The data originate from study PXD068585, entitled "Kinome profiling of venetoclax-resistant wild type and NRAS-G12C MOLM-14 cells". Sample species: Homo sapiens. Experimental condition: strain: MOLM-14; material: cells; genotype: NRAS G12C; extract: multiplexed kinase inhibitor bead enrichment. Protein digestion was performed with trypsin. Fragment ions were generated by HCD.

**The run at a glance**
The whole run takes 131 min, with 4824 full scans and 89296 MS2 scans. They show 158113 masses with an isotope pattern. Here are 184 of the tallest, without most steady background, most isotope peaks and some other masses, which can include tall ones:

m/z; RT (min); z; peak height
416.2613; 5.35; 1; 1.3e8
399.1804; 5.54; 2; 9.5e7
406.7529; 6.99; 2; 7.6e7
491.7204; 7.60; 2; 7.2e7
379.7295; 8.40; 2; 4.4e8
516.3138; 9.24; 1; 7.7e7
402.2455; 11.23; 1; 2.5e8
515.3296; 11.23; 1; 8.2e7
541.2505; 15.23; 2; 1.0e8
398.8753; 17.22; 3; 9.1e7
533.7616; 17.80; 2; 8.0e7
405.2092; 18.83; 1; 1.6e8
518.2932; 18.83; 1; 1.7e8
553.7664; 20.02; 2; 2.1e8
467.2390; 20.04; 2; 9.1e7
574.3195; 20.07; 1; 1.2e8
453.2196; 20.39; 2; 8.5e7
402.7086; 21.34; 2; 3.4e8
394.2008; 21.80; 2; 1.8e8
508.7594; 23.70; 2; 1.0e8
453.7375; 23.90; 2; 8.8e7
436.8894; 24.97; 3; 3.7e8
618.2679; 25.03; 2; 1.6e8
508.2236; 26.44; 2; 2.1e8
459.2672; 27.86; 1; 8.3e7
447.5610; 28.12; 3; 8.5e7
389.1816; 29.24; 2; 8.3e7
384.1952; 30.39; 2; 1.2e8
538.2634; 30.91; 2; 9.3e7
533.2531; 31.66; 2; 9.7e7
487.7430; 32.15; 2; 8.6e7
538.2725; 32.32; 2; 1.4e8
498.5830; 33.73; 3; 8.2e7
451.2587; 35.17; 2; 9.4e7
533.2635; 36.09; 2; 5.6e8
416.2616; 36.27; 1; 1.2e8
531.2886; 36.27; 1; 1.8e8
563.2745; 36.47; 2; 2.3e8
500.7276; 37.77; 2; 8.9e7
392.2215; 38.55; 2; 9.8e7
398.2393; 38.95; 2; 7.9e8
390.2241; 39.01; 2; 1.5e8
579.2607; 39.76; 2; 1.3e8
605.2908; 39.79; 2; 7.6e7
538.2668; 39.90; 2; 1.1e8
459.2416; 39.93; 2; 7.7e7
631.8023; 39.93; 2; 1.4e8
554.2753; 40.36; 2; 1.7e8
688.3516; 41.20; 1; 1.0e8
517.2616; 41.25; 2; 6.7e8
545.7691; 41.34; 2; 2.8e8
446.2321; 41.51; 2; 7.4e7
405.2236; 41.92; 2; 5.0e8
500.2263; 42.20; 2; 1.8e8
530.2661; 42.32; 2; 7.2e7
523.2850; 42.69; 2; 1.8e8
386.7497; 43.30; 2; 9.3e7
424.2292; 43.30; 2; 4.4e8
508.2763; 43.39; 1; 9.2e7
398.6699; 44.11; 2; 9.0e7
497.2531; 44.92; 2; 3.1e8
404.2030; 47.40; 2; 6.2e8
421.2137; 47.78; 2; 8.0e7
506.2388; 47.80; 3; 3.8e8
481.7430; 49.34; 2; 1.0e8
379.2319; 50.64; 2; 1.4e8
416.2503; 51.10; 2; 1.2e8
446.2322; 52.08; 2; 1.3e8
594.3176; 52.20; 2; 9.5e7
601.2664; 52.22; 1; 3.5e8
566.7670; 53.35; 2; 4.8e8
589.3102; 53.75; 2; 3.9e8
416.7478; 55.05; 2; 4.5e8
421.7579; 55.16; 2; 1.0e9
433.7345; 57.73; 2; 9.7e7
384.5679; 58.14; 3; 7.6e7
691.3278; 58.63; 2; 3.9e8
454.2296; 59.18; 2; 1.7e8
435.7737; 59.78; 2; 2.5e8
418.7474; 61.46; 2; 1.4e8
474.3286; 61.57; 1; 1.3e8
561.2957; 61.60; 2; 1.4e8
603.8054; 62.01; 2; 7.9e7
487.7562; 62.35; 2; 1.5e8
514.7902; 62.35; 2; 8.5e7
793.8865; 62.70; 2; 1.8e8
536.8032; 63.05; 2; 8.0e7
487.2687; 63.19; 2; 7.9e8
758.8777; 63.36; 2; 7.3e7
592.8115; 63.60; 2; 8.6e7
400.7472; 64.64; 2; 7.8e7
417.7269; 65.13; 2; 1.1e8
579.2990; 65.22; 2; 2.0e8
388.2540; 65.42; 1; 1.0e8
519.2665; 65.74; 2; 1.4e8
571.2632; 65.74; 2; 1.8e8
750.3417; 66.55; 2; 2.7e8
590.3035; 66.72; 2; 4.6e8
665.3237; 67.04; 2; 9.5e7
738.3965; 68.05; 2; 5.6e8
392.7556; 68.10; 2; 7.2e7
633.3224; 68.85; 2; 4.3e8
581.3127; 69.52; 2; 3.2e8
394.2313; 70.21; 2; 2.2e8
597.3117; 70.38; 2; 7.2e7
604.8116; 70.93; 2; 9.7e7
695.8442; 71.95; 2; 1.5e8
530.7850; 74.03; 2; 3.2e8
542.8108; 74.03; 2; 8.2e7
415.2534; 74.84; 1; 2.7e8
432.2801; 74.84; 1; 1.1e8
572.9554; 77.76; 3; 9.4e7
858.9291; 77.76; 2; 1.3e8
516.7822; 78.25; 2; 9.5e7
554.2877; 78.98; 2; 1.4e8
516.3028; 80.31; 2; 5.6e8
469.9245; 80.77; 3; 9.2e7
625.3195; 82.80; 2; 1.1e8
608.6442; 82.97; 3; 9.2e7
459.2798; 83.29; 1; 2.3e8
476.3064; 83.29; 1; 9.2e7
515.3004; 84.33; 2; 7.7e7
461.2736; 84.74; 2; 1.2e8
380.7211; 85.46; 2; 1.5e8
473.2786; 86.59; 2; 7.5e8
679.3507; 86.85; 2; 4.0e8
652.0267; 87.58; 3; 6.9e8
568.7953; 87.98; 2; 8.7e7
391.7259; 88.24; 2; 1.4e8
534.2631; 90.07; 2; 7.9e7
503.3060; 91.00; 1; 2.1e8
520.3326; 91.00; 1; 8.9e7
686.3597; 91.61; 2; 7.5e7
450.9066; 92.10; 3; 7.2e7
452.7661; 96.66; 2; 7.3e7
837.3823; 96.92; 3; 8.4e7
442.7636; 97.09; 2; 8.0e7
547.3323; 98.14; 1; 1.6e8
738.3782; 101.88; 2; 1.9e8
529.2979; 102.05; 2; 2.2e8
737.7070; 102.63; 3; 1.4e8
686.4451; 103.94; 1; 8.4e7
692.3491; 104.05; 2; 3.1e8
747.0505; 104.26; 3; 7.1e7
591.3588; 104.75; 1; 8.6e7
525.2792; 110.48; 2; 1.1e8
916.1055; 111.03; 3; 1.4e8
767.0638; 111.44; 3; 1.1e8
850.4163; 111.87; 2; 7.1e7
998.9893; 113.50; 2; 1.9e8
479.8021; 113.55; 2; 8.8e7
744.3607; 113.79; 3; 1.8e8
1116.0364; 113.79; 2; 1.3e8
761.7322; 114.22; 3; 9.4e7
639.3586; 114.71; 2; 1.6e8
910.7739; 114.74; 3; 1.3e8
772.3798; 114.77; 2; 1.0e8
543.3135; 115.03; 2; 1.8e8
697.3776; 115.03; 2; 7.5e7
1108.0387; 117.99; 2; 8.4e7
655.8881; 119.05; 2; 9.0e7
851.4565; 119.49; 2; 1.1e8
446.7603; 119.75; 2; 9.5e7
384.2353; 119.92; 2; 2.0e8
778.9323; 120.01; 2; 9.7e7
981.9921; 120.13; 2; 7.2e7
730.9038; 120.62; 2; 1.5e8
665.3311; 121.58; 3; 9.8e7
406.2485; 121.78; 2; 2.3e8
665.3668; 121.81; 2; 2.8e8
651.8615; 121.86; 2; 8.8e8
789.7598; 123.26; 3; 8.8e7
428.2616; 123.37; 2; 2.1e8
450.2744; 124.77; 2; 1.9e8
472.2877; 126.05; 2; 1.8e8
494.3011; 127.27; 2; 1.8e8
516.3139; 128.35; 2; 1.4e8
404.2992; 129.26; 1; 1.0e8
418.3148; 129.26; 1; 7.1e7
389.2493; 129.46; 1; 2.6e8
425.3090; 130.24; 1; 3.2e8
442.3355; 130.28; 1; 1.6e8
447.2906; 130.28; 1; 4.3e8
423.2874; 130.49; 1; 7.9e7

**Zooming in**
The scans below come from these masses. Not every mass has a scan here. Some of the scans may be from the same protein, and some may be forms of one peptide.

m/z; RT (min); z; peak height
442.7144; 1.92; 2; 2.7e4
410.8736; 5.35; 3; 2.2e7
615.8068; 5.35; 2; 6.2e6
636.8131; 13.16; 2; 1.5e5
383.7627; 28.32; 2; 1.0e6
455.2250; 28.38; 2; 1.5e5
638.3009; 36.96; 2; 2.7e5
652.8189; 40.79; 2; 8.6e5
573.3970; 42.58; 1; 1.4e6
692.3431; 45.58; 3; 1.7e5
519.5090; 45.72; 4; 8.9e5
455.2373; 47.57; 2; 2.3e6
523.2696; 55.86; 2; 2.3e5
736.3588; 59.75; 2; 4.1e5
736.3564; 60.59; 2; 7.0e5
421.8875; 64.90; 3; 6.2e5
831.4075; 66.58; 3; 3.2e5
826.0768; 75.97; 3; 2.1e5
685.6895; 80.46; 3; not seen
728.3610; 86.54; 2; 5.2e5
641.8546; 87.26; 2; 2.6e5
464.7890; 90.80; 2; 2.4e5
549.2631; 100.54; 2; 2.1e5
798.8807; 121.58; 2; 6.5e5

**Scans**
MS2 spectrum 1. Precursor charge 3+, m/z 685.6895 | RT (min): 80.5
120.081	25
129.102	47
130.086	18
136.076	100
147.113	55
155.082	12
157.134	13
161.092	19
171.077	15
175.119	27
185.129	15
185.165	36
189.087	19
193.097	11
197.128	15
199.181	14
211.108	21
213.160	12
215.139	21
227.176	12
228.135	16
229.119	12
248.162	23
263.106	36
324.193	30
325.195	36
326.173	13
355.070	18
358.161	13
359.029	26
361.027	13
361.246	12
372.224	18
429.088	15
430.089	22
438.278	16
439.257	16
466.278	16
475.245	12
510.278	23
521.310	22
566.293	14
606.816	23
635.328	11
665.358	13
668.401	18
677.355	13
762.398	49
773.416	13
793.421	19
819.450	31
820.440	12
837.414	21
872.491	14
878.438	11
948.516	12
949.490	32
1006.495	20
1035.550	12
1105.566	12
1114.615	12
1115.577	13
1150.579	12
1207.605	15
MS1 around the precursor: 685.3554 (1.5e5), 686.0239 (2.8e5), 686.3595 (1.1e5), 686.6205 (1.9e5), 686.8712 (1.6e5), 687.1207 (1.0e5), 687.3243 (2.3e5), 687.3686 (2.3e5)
Proposed peptide: TSEPLHNVQVLNQM[Oxidation]ITSK
Confidence: 0.90
What each peak is:
  147.113 y1
  129.102 y1-H2O
  837.414 y7
  1006.495 b9
  161.092 a2
  189.087 b2
  130.086 y1-NH3
  171.077 b2-H2O
  773.416 y7-CH4SO
  1105.566 b10
  878.438 b8
Probable co-eluting peptide: GALRPGNGPEILLGQGPPQQPPQQHR/4 at m/z 686.37, with y1 175.119, y6 762.398, b9 820.440, b10 949.490, y9 1115.577

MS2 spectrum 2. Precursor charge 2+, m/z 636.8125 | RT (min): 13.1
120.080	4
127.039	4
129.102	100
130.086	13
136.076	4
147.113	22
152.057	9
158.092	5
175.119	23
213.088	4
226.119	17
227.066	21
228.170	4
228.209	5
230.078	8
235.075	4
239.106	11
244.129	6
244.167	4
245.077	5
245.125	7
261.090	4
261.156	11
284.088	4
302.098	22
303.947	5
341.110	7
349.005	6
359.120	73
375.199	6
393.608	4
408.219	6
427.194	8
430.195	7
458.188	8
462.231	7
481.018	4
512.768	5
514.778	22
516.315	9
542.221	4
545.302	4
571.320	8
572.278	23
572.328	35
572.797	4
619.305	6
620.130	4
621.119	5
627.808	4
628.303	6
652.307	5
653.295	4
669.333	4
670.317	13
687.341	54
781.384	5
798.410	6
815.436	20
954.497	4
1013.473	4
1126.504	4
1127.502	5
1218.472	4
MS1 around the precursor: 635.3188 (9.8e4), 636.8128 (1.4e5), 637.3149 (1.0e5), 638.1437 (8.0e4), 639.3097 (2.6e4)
Proposed peptide: [Acetyl]-SDGGVKPQSNNK
Confidence: 0.90
What each peak is:
  129.102 y1-H2O
  359.120 b4
  687.341 y6
  572.278 y5-H2O
  147.113 y1
  302.098 b3
  514.778 y10^2
  227.066 b2-H2O
  815.436 y7
  226.119 internal PQ
  670.317 y6-NH3
  130.086 y1-NH3
  261.156 y2
  230.078 internal DGG
  427.194 internal PQSN
  458.188 b5
  462.231 y4
  341.110 b4-H2O
  430.195 a5
  244.129 y2-NH3
  798.410 y7-NH3
  628.303 precursor-NH3^2
  375.199 y3
  408.219 y7^2
  245.077 b2
  1127.502 b11 isotope
  627.808 precursor-H2O^2
  669.333 y6-H2O
  228.170 internal VK
  284.088 b3-H2O
  954.497 y9-NH3
  1126.504 b11

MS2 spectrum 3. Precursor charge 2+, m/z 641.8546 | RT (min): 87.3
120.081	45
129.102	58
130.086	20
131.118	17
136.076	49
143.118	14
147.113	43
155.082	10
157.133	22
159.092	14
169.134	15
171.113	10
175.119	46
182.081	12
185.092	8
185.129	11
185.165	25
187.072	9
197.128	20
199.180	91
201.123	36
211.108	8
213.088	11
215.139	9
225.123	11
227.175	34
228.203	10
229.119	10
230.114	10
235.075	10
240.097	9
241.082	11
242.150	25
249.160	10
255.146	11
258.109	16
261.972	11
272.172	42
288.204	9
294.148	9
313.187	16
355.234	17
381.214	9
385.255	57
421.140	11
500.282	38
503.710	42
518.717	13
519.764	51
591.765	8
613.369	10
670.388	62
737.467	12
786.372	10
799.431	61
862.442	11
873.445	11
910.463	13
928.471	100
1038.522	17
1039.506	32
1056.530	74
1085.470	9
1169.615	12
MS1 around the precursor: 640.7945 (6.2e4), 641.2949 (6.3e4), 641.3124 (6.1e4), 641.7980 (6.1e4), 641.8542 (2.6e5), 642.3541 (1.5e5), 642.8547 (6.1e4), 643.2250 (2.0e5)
Proposed peptide: ILQEEGIDLPR
Confidence: 0.99
What each peak is:
  928.471 y8
  199.180 a2
  1056.530 y9
  670.388 y6
  799.431 y7
  385.255 y3
  519.764 y9-H2O^2
  175.119 y1
  272.172 y2
  500.282 y4
  201.123 internal ID-CO
  227.175 b2
  1039.506 y9-NH3
  242.150 internal LQ
  355.234 b3
  1038.522 y9-H2O
  258.109 internal QE
  143.118 internal GI-CO
  910.463 y8-H2O
  1169.615 y10
  255.146 y2-NH3
  230.114 internal QE-CO
  171.113 internal GI
  229.119 internal ID
  613.369 y5
  187.072 internal EG
  240.097 internal QE-H2O

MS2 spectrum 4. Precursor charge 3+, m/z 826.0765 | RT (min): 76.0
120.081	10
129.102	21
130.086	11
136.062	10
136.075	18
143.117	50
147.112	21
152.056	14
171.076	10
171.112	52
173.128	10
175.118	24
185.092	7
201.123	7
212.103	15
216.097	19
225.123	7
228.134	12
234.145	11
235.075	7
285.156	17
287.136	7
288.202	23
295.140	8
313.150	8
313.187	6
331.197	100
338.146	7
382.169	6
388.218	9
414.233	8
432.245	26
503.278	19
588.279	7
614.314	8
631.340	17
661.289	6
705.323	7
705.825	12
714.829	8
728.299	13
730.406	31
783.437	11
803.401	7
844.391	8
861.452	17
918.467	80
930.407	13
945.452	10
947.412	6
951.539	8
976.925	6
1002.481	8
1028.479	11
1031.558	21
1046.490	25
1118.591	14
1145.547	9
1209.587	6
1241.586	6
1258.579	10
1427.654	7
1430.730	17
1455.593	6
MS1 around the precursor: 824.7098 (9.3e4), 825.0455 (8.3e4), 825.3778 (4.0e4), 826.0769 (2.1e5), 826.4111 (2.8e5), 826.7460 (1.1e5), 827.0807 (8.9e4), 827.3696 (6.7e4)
Proposed peptide: VANTSSFHTTPNTSLGMVQATPSK
Confidence: 0.99
What each peak is:
  331.197 y3
  918.467 y9
  171.112 b2
  143.117 a2
  730.406 y7
  432.245 y4
  1046.490 b10
  1031.558 y10
  129.102 y1-H2O
  147.112 y1
  503.278 y5
  216.097 internal NT
  861.452 y8
  1430.730 y14
  631.340 y6
  285.156 b3
  212.103 internal PN
  1118.591 y11
  228.134 internal VQ
  234.145 y2
  1028.479 b10-H2O
  130.086 y1-NH3
  120.081 imm F
  945.452 b9
  173.128 internal SL-CO
  313.150 internal TPN
  614.314 y6-NH3
  1002.481 y19^2
  714.829 b14-NH3^2
  295.140 internal TPN-H2O
  844.391 b8
  414.233 y4-H2O
  185.092 internal PS
  201.123 internal SL
  1427.654 b14-H2O
  287.136 internal ANT
  313.187 y3-H2O

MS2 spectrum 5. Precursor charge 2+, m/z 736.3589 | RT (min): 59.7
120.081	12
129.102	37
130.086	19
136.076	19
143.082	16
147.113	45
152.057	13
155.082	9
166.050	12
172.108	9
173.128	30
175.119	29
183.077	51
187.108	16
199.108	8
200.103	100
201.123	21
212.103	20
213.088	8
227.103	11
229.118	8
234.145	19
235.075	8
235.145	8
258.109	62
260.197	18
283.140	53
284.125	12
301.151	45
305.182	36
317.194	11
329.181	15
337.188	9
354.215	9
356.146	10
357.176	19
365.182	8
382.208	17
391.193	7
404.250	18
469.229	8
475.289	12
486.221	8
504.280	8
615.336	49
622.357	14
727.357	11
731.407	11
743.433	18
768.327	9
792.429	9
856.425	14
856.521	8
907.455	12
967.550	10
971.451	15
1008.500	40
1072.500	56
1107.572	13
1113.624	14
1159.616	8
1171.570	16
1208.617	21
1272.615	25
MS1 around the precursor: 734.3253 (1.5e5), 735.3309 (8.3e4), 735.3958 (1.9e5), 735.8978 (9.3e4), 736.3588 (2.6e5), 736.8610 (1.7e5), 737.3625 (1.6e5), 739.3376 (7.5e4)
Proposed peptide: AQTVTDSM[Oxidation]FAVASK
Confidence: 0.99
What each peak is:
  200.103 b2
  1072.500 y10
  283.140 b3-H2O
  183.077 b2-NH3
  147.113 y1
  301.151 b3
  1008.500 y10-CH4SO
  129.102 y1-H2O
  305.182 y3
  173.128 internal TV-CO
  1272.615 y12
  1208.617 y12-CH4SO
  201.123 internal TV
  130.086 y1-NH3
  234.145 y2
  404.250 y4
  382.208 b4-H2O
  1171.570 y11
  971.451 y9
  329.181 internal QTV
  856.425 y8
  622.357 y6
  1107.572 y11-CH4SO
  284.125 b3-NH3
  120.081 imm F
  475.289 y5
  907.455 y9-CH4SO
  727.357 precursor-H2O^2
  172.108 a2
  792.429 y8-CH4SO
  235.075 internal SM[Oxidation]
Probable co-eluting peptide: AADVEQLKPEEIK/2 at m/z 735.40, with b2 143.082, b3 258.109, y2 260.197, b4 357.176, b5 486.221, y5 615.336, y6 743.433, y7 856.521

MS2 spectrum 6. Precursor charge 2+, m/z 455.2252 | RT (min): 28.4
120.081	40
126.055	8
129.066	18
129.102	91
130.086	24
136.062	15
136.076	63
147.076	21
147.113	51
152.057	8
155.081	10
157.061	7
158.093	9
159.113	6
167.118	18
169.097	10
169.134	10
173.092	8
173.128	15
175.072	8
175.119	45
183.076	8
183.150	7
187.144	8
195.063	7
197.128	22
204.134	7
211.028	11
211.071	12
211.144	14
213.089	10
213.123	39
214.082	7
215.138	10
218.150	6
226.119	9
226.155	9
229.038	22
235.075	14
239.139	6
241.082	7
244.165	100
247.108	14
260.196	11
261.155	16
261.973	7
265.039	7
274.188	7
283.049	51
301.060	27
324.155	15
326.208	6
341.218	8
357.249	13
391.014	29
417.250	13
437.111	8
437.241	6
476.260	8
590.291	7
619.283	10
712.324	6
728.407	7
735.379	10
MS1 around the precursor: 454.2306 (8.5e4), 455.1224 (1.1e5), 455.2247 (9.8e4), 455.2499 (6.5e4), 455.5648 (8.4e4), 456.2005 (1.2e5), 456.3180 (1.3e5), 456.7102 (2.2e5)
Proposed peptide: SSGAW[Trp->Kynurenin]GVNK
Confidence: 0.40
What each peak is:
  129.102 y1-H2O
  147.113 y1
  130.086 y1-NH3
  147.076 a2
  261.155 y2
  417.250 y4
  735.379 y7
  175.072 b2
  214.082 b3-H2O
  157.061 b2-H2O
  590.291 y5-NH3

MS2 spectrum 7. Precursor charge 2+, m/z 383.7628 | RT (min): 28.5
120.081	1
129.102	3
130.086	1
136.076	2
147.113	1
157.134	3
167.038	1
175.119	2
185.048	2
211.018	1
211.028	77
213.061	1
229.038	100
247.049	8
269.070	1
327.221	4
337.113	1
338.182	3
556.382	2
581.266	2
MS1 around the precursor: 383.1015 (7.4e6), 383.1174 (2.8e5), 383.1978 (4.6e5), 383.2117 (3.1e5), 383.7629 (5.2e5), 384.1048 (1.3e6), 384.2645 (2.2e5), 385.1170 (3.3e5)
Proposed peptide: LPAIKPK
Confidence: 0.75
What each peak is:
  327.221 y6^2
  129.102 y1-H2O
  556.382 y5
  147.113 y1
  130.086 y1-NH3

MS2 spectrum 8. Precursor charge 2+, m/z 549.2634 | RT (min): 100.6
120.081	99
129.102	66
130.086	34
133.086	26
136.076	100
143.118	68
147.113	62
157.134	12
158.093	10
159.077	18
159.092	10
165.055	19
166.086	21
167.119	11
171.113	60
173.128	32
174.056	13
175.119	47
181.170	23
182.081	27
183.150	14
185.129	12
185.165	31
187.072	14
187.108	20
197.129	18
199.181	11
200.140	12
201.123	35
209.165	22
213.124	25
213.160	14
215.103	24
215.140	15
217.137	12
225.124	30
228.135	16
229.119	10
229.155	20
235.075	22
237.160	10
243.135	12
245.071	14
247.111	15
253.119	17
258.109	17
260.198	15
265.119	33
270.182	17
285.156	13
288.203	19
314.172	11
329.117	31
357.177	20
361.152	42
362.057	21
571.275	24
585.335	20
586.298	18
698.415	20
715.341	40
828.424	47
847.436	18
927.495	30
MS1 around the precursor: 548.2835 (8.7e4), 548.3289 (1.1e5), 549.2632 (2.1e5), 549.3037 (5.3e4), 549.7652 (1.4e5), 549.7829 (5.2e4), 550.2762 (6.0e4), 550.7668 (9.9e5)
Proposed peptide: VDVEQVVM[Oxidation]Y
Confidence: 0.70
What each peak is:
  136.076 imm Y
  265.119 y2-CH4SO
  329.117 y2
  182.081 y1
  215.103 b2
  571.275 b5
  187.108 a2
  314.172 b3

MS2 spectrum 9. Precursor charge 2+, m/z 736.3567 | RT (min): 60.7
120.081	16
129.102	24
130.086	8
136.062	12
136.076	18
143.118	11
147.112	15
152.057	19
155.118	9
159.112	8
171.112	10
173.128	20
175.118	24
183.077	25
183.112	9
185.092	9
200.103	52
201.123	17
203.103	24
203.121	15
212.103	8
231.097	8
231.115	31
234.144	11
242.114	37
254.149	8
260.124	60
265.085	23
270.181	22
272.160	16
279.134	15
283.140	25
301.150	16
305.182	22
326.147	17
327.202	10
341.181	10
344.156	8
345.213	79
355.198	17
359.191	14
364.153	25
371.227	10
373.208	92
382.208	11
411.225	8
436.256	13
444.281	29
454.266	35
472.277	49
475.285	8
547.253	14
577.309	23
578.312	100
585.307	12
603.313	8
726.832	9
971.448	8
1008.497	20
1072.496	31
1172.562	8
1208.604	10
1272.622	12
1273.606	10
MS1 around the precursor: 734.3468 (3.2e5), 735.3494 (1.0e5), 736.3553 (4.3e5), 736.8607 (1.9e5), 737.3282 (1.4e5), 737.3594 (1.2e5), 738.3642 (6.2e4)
The same precursor as scan 5. Recurring here: that scan's b3, y1, y2, y3, y5, y9, y10 and y12.
Proposed peptide: AQTVTDSM[Oxidation]FAVASK
Confidence: 0.99
What each peak is:
  200.103 b2
  1072.496 y10
  183.077 b2-NH3
  283.140 b3-H2O
  129.102 y1-H2O
  305.182 y3
  1008.497 y10-CH4SO
  301.150 b3
  120.081 imm F
  147.112 y1
  1272.622 y12
  382.208 b4-H2O
  234.144 y2
  971.448 y9
  130.086 y1-NH3
  475.285 y5

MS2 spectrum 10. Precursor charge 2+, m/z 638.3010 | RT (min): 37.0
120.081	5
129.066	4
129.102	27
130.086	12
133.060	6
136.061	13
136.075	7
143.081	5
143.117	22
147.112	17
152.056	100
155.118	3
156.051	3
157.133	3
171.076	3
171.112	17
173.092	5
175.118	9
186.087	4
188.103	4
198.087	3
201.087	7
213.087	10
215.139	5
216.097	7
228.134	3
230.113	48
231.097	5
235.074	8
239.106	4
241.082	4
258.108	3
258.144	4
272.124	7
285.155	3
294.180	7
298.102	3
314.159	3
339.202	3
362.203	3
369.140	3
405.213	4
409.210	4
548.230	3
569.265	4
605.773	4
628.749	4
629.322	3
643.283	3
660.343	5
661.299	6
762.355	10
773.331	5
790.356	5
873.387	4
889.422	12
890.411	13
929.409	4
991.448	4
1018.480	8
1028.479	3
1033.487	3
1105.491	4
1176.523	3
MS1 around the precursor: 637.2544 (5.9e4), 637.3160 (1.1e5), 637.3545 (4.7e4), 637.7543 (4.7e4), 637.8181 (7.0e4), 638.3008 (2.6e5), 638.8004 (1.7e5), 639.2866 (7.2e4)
Against scan 4, the neutral mass is about 1200.62 Da lighter. The peaks in common include that scan's b2 and b3. Shifted by that mass: that scan's y14 to 230.113 (y2 here).
Proposed peptide: VANTSSFHTTPN
Confidence: 0.99
What each peak is:
  230.113 y2
  143.117 a2
  171.112 b2
  213.087 y2-NH3
  133.060 y1
  120.081 imm F
  569.265 y5
  1105.491 y10
  991.448 y9
  1028.479 b10-H2O
  1176.523 y11
  285.155 b3

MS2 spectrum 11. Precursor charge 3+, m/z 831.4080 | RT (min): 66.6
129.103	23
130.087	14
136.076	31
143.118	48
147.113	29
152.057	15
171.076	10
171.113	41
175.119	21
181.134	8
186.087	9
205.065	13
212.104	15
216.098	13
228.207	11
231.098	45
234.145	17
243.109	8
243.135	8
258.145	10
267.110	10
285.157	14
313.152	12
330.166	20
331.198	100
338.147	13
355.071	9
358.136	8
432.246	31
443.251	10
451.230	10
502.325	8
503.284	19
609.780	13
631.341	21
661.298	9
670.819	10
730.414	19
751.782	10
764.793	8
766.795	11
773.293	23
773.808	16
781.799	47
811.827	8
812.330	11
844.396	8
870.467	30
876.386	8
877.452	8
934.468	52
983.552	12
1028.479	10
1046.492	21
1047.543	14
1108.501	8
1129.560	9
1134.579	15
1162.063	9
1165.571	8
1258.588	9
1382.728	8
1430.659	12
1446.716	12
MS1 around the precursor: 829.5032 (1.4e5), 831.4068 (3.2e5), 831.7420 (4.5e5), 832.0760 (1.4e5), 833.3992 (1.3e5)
Against scan 4, this peptide measures about 15.99 Da heavier. Shared peaks include that scan's b10, y1, y2, y3, y4, y5, y6 and y7. Moved by the same mass: that scan's y8 to 877.452, y9 to 934.468, y10 to 1047.543, y11 to 1134.579, y14 to 1446.716.
Proposed peptide: VANTSSFHTTPNTSLGM[Oxidation]VQATPSK
Confidence: 0.99
What each peak is:
  331.198 y3
  934.468 y9
  143.118 a2
  171.113 b2
  432.246 y4
  870.467 y9-CH4SO
  147.113 y1
  129.103 y1-H2O
  631.341 y6
  1046.492 b10
  730.414 y7
  503.284 y5
  234.145 y2
  212.104 internal PN
  1134.579 y11
  285.157 b3
  130.087 y1-NH3
  1047.543 y10
  205.065 internal GM[Oxidation]
  216.098 internal NT
  1446.716 y14
  313.152 internal TPN
  983.552 y10-CH4SO
  258.145 internal SLG
  670.819 b13-H2O^2
  1028.479 b10-H2O
  186.087 internal AN
  844.396 b8
  877.452 y8
  1382.728 y14-CH4SO

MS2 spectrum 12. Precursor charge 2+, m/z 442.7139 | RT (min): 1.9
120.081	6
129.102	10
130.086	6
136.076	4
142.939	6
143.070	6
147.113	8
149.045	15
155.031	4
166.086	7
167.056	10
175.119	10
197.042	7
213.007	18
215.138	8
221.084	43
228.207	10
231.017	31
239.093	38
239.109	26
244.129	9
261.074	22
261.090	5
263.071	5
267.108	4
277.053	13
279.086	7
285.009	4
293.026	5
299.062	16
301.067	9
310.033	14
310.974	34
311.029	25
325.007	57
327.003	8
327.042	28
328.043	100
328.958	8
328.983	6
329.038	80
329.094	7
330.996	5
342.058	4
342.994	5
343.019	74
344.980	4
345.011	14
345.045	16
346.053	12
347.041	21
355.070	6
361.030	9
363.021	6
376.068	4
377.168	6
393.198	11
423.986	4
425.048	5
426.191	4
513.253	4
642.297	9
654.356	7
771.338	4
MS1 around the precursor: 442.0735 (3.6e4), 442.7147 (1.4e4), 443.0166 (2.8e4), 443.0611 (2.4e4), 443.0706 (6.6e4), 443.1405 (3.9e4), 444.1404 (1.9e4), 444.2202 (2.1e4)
Proposed peptide: no peptide assigned

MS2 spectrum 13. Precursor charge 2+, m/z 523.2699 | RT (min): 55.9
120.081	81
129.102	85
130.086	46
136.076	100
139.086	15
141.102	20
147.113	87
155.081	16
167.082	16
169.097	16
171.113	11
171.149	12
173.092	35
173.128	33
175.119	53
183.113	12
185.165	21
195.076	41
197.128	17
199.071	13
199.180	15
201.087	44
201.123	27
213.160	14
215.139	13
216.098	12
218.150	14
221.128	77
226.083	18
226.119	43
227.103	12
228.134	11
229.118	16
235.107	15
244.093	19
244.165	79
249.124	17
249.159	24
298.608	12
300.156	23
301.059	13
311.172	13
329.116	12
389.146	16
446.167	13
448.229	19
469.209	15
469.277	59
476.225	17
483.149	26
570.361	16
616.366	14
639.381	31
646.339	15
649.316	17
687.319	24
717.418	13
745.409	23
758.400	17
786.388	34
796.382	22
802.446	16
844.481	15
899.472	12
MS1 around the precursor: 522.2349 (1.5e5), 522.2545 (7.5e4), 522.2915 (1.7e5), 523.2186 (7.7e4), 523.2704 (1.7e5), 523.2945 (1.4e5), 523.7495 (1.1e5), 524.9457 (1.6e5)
Proposed peptide: ENYGLPQPK
Confidence: 0.99
What each peak is:
  136.076 imm Y
  147.113 y1
  129.102 y1-H2O
  244.165 y2
  469.277 y4
  130.086 y1-NH3
  639.381 y6
  244.093 b2
  226.083 b2-H2O
  389.146 b3-H2O
  802.446 y7
  446.167 b4-H2O
  216.098 a2

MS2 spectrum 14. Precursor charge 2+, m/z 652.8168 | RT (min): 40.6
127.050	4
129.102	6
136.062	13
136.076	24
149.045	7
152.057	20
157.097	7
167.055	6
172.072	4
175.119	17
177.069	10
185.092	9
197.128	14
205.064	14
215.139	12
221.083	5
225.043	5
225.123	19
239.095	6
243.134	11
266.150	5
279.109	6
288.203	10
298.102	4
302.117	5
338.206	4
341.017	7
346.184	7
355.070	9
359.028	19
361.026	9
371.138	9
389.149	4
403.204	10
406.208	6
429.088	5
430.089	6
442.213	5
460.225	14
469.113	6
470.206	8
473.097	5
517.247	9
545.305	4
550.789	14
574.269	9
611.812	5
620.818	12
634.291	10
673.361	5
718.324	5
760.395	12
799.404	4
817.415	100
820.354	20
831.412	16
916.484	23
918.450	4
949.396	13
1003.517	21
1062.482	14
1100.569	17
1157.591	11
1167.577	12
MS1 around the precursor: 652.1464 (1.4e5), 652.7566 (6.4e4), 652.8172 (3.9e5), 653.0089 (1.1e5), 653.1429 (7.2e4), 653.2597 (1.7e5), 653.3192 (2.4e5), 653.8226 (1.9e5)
Proposed peptide: M[Oxidation]GPSVGSQQELR
Confidence: 0.99
What each peak is:
  817.415 y7
  916.484 y8
  1003.517 y9
  225.123 internal EL-H2O
  175.119 y1
  1100.569 y10
  205.064 b2
  550.789 y10^2
  760.395 y6
  215.139 internal EL-CO
  620.818 precursor-CH4SO^2
  1157.591 y11
  243.134 internal EL
  177.069 a2
  288.203 y2
  371.138 b4-H2O
  185.092 internal PS
  470.206 b5-H2O
  157.097 internal VG
  129.102 internal VG-CO
  673.361 y5
  302.117 b3
  389.149 b4
  545.305 y4
  799.404 y7-H2O

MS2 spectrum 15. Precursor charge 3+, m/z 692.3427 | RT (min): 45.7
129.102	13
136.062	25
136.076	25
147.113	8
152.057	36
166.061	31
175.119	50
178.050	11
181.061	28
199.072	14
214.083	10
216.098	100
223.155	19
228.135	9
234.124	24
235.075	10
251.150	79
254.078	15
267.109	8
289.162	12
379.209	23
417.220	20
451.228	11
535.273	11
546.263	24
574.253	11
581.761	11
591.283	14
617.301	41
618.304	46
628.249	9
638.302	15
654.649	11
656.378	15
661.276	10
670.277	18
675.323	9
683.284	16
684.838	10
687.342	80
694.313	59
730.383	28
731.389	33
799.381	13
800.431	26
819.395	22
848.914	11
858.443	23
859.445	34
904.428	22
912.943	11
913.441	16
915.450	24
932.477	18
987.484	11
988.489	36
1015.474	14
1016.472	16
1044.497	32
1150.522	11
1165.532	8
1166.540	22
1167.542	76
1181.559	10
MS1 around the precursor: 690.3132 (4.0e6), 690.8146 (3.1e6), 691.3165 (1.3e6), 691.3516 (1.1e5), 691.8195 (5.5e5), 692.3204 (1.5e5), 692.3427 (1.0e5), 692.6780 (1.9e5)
Proposed peptide: LHQVVETSHEDLPASQER
Confidence: 0.99
What each peak is:
  687.342 y6
  251.150 b2
  175.119 y1
  1044.497 y9
  800.431 y7
  915.450 y8
  379.209 b3
  904.428 y16-NH3^2
  223.155 a2
  913.441 y16^2 isotope
  638.302 b11^2
  591.283 y10^2
  799.381 y14^2
  654.649 y17^3
  912.943 y16^2
  848.914 y15^2
  1181.559 y10

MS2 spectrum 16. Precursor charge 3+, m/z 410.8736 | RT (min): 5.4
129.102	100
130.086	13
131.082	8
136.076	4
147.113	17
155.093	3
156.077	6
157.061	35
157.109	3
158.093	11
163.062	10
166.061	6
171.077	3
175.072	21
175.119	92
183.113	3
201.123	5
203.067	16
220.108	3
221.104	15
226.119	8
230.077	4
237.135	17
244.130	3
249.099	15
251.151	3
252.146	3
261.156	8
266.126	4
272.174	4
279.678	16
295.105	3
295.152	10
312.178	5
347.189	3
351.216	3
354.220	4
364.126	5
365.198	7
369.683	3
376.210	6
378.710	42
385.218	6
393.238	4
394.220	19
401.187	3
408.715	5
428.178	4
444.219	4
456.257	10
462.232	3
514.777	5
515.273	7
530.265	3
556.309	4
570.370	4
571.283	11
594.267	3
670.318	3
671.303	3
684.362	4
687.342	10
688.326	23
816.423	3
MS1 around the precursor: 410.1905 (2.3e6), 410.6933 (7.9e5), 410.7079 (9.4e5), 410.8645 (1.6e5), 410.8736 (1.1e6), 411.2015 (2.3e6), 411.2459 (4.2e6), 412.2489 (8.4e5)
Against scan 2, this peptide measures about 42.01 Da lighter. The peaks in common include scan 2's y1, y2, y4, y6 and y10^2. Moved by the same mass: scan 2's b2 to 203.067.
Proposed peptide: SDGGVKPQSNNK
Confidence: 0.90
What each peak is:
  129.102 y1-H2O
  175.072 a2
  147.113 y1
  203.067 b2
  130.086 y1-NH3
  687.342 y6
  131.082 y2^2
  261.156 y2
  514.777 y10^2
  444.219 y4-H2O
  670.318 y6-NH3
  462.232 y4
  244.130 y2-NH3

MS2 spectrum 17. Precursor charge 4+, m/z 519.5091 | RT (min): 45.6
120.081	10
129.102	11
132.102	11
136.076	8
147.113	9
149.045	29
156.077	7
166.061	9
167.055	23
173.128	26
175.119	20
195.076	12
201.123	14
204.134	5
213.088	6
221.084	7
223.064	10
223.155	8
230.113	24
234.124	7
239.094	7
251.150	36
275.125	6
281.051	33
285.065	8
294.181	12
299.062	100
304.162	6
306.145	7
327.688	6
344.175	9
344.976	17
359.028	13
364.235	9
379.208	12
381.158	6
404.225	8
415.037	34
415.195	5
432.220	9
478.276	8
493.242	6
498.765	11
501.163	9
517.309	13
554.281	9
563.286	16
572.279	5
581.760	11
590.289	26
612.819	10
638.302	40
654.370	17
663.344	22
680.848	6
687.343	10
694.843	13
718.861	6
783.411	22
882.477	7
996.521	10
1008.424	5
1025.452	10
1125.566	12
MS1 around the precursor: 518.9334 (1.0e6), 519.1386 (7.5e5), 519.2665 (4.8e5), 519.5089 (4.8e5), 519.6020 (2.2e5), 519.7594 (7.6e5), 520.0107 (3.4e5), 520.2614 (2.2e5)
The same neutral mass as scan 15, at another charge and at about the same time. Shared peaks include that scan's b2, b3, b11^2, y1 and y6.
Proposed peptide: LHQVVETSHEDLPASQER
Confidence: 0.99
What each peak is:
  638.302 b11^2
  251.150 b2
  590.289 y5
  175.119 y1
  694.843 b12^2
  379.208 b3
  687.343 y6
  432.220 y3
  344.175 y6^2
  404.225 b7^2
  223.155 a2
  478.276 b4
  304.162 y2
  572.279 y5-H2O
  415.195 y3-NH3
Probable co-eluting peptide: TQTVENVEHLQTR/3 at m/z 518.93, with b2 230.113, y4 517.309, y5 654.370, y6 783.411, y7 882.477, y8 996.521, y9 1125.566

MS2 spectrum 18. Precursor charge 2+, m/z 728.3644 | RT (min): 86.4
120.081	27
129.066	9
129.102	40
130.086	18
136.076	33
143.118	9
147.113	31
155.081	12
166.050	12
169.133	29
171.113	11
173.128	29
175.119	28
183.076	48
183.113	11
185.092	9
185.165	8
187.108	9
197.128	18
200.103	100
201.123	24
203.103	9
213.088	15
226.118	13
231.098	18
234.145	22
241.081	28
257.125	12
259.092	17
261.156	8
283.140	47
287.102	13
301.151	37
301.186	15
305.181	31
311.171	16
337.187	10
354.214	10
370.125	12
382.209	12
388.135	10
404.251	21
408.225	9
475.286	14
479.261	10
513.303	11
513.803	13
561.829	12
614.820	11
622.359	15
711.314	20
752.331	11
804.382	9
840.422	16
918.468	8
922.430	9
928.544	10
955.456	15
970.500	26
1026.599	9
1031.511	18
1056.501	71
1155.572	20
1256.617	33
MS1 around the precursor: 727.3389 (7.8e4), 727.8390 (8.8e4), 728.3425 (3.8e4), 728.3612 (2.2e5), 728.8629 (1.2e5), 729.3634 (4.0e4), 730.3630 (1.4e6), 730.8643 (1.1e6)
Against scan 9, the neutral mass is about 15.98 Da lighter. Shared peaks include scan 9's b2, b3, y1, y2, y3 and y5. Moved by the same mass: that scan's y9 to 955.456, y10 to 1056.501, y12 to 1256.617.
Proposed peptide: AQTVTDSMFAVASK
Confidence: 0.99
What each peak is:
  200.103 b2
  1056.501 y10
  183.076 b2-NH3
  283.140 b3-H2O
  129.102 y1-H2O
  301.151 b3
  1256.617 y12
  305.181 y3
  147.113 y1
  173.128 internal TV-CO
  120.081 imm F
  201.123 internal TV
  234.145 y2
  404.251 y4
  1155.572 y11
  130.086 y1-NH3
  840.422 y8
  622.359 y6
  955.456 y9
  475.286 y5
  382.209 b4-H2O
  183.113 internal TV-H2O
  171.113 internal AV
  143.118 internal AV-CO

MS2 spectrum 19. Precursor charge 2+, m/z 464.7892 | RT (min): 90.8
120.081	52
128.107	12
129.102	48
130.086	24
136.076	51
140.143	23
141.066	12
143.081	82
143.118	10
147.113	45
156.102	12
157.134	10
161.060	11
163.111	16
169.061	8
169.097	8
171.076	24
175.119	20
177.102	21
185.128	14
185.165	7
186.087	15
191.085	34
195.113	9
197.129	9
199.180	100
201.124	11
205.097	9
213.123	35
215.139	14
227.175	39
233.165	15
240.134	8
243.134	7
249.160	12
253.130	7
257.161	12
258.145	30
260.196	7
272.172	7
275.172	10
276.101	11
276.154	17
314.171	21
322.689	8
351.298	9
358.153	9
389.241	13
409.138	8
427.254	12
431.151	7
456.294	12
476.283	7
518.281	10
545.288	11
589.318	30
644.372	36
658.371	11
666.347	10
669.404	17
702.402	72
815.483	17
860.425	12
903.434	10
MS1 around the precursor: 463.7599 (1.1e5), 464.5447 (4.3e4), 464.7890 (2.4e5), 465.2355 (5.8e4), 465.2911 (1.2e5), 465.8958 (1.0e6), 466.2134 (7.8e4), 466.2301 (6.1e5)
Proposed peptide: LLLAELEK
Confidence: 0.99
What each peak is:
  199.180 a2
  702.402 y6
  129.102 y1-H2O
  147.113 y1
  227.175 b2
  589.318 y5
  258.145 y2-H2O
  130.086 y1-NH3
  314.171 internal LAE
  276.154 y2
  815.483 y7
  389.241 y3
  427.254 internal LLAE
  518.281 y4

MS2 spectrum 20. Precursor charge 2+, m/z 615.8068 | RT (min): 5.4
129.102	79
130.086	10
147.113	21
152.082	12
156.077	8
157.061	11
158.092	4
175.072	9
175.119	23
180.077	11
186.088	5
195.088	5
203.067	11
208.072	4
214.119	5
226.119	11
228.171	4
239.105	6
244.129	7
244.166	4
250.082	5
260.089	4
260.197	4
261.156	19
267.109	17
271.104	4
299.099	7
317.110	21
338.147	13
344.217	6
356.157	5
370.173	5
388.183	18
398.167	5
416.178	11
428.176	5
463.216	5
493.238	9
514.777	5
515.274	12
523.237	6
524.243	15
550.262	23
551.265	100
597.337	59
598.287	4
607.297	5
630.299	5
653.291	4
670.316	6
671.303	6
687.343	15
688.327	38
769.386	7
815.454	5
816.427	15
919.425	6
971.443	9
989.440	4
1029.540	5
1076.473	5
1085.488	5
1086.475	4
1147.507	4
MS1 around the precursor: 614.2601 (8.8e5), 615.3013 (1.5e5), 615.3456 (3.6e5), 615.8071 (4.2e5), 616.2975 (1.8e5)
The same neutral mass as scan 16, in a different charge state and at about the same time. The peaks in common include scan 16's b2, y1, y2, y6 and y10^2.
Proposed peptide: SDGGVKPQSNNK
Confidence: 0.99
What each peak is:
  129.102 y1-H2O
  317.110 b4
  147.113 y1
  261.156 y2
  388.183 a5
  687.343 y6
  203.067 b2
  416.178 b5
  130.086 y1-NH3
  175.072 a2
  299.099 b4-H2O
  244.129 y2-NH3
  769.386 b8
  670.316 y6-NH3
  398.167 b5-H2O
  607.297 precursor-NH3^2
  514.777 y10^2
  214.119 internal GGV
  260.089 b3

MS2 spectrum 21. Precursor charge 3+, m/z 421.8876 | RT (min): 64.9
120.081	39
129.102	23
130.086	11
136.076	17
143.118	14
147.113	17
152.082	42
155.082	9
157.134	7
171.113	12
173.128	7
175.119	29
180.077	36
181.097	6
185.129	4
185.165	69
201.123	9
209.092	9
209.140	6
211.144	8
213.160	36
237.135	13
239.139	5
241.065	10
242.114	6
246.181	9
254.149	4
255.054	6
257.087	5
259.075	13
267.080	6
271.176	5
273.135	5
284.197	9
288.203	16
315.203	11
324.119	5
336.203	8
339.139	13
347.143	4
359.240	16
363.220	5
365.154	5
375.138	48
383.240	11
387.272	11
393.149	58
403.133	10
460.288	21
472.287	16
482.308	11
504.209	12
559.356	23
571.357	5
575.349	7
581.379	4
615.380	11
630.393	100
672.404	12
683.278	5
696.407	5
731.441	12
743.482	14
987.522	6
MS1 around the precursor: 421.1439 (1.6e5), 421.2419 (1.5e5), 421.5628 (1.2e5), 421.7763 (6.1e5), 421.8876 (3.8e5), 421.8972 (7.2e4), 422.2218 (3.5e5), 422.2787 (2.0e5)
Proposed peptide: [Acetyl]-HPGSFDVVHVK
Confidence: 0.70
What each peak is:
  152.082 a1
  120.081 imm F
  180.077 b1
  129.102 y1-H2O
  147.113 y1
  383.240 y3
  482.308 y4
  130.086 y1-NH3
  246.181 y2
  987.522 y9
  683.278 b6
  696.407 y6
  581.379 y5

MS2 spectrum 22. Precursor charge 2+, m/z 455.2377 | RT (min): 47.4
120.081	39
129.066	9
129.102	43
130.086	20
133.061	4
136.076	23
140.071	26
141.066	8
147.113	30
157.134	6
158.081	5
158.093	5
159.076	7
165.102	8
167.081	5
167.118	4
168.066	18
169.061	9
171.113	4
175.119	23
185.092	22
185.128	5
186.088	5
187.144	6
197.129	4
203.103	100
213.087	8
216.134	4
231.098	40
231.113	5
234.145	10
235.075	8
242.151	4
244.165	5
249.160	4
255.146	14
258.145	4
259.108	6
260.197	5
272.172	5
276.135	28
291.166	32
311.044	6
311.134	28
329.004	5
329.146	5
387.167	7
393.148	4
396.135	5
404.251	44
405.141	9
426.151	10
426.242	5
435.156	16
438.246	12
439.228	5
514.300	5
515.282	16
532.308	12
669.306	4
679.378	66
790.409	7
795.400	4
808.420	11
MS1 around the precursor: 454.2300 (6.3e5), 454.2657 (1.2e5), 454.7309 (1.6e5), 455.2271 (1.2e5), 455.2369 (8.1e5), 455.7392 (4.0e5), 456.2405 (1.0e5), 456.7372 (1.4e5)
Proposed peptide: TEFQLGSK
Confidence: 0.99
What each peak is:
  203.103 a2
  679.378 y6
  404.251 y4
  129.102 y1-H2O
  231.098 b2
  120.081 imm F
  291.166 y3
  147.113 y1
  276.135 internal FQ
  130.086 y1-NH3
  515.282 y5-NH3
  532.308 y5
  808.420 y7
  234.145 y2
  213.087 b2-H2O
  790.409 y7-H2O
  514.300 y5-H2O
  216.134 y2-H2O
  242.151 internal QL
  171.113 internal LG
  258.145 y5-NH3^2

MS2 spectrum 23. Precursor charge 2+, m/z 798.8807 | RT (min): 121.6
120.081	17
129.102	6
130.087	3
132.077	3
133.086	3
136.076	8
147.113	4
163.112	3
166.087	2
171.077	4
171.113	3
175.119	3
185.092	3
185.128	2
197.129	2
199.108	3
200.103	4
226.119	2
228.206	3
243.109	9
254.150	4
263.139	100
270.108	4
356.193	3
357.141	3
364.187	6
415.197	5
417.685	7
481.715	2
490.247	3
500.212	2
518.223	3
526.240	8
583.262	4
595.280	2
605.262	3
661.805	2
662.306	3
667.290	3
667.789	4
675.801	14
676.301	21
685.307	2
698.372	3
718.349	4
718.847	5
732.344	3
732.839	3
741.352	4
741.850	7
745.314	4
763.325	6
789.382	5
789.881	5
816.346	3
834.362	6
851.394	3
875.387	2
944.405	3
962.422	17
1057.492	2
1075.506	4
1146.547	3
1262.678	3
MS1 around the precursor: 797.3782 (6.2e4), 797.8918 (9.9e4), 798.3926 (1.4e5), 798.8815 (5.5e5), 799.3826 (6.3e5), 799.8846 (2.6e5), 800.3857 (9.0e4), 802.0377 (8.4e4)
Proposed peptide: SPGDFTSAAQLASTPF
Confidence: 0.99
What each peak is:
  263.139 y2
  120.081 imm F
  962.422 b10
  763.325 b8
  364.187 y3
  834.362 b9
  789.881 precursor-H2O^2
  745.314 b8-H2O
  270.108 internal PGD
  200.103 internal AQ
  1075.506 b11
  199.108 internal TP
  944.405 b10-H2O
  518.223 internal PGDFT
  357.141 b4
  816.346 b9-H2O
  1146.547 b12
  605.262 b6
  185.092 b2
  171.113 internal TP-CO
  166.087 y1
  185.128 internal LA
  1057.492 b11-H2O

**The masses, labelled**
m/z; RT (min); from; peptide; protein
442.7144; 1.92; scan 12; unlabelled; -
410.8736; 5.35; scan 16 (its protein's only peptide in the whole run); SDGGVKPQSNNK; CAMK2G (rests on one peptide)
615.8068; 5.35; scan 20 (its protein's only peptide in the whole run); SDGGVKPQSNNK; CAMK2G (rests on one peptide)
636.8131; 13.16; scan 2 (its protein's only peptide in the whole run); [Acetyl]-SDGGVKPQSNNK; CAMK2G (rests on one peptide)
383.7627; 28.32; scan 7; LPAIKPK (uncertain); BUB1, if the peptide is right
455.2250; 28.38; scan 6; SSGAW[Trp->Kynurenin]GVNK (only a guess); BUB1, if the peptide is right
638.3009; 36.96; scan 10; VANTSSFHTTPN; BUB1
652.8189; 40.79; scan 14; M[Oxidation]GPSVGSQQELR; BUB1
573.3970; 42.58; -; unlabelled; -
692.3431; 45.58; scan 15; LHQVVETSHEDLPASQER; BUB1
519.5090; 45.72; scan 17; LHQVVETSHEDLPASQER; BUB1
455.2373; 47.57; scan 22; TEFQLGSK; BUB1
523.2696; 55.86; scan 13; ENYGLPQPK; BUB1
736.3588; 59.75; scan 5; AQTVTDSM[Oxidation]FAVASK; BUB1
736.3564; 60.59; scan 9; AQTVTDSM[Oxidation]FAVASK; BUB1
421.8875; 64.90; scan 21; [Acetyl]-HPGSFDVVHVK (uncertain); RPS4X (or a close relative), if the peptide is right
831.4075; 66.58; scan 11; VANTSSFHTTPNTSLGM[Oxidation]VQATPSK; BUB1
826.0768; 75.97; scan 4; VANTSSFHTTPNTSLGMVQATPSK; BUB1
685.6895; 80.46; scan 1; TSEPLHNVQVLNQM[Oxidation]ITSK; BUB1
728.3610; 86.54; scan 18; AQTVTDSMFAVASK; BUB1
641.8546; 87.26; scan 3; ILQEEGIDLPR; PPIP5K1
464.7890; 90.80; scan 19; LLLAELEK; PPIP5K1
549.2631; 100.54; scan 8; VDVEQVVM[Oxidation]Y (uncertain); BUB1, if the peptide is right
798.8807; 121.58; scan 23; SPGDFTSAAQLASTPF; BUB1

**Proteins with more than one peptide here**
- Scans 1, 4, 5, 9, 10, 11, 13, 14, 15, 17, 18, 22 and 23: 9 peptides of Mitotic checkpoint serine/threonine-protein kinase BUB1 (BUB1, O43683). These scans cover residues 158-175, 300-317, 325-336, 390-403, 432-455, 536-544, 596-611 and 778-785 of its 1085 residues. Scans 6, 7 and 8 may belong here too.
- Scans 3 and 19: 2 peptides of Inositol hexakisphosphate and diphosphoinositol-pentakisphosphate kinase 1 (PPIP5K1, Q6PFW1). These scans cover residues 151-161 and 450-457 of its 1433 residues.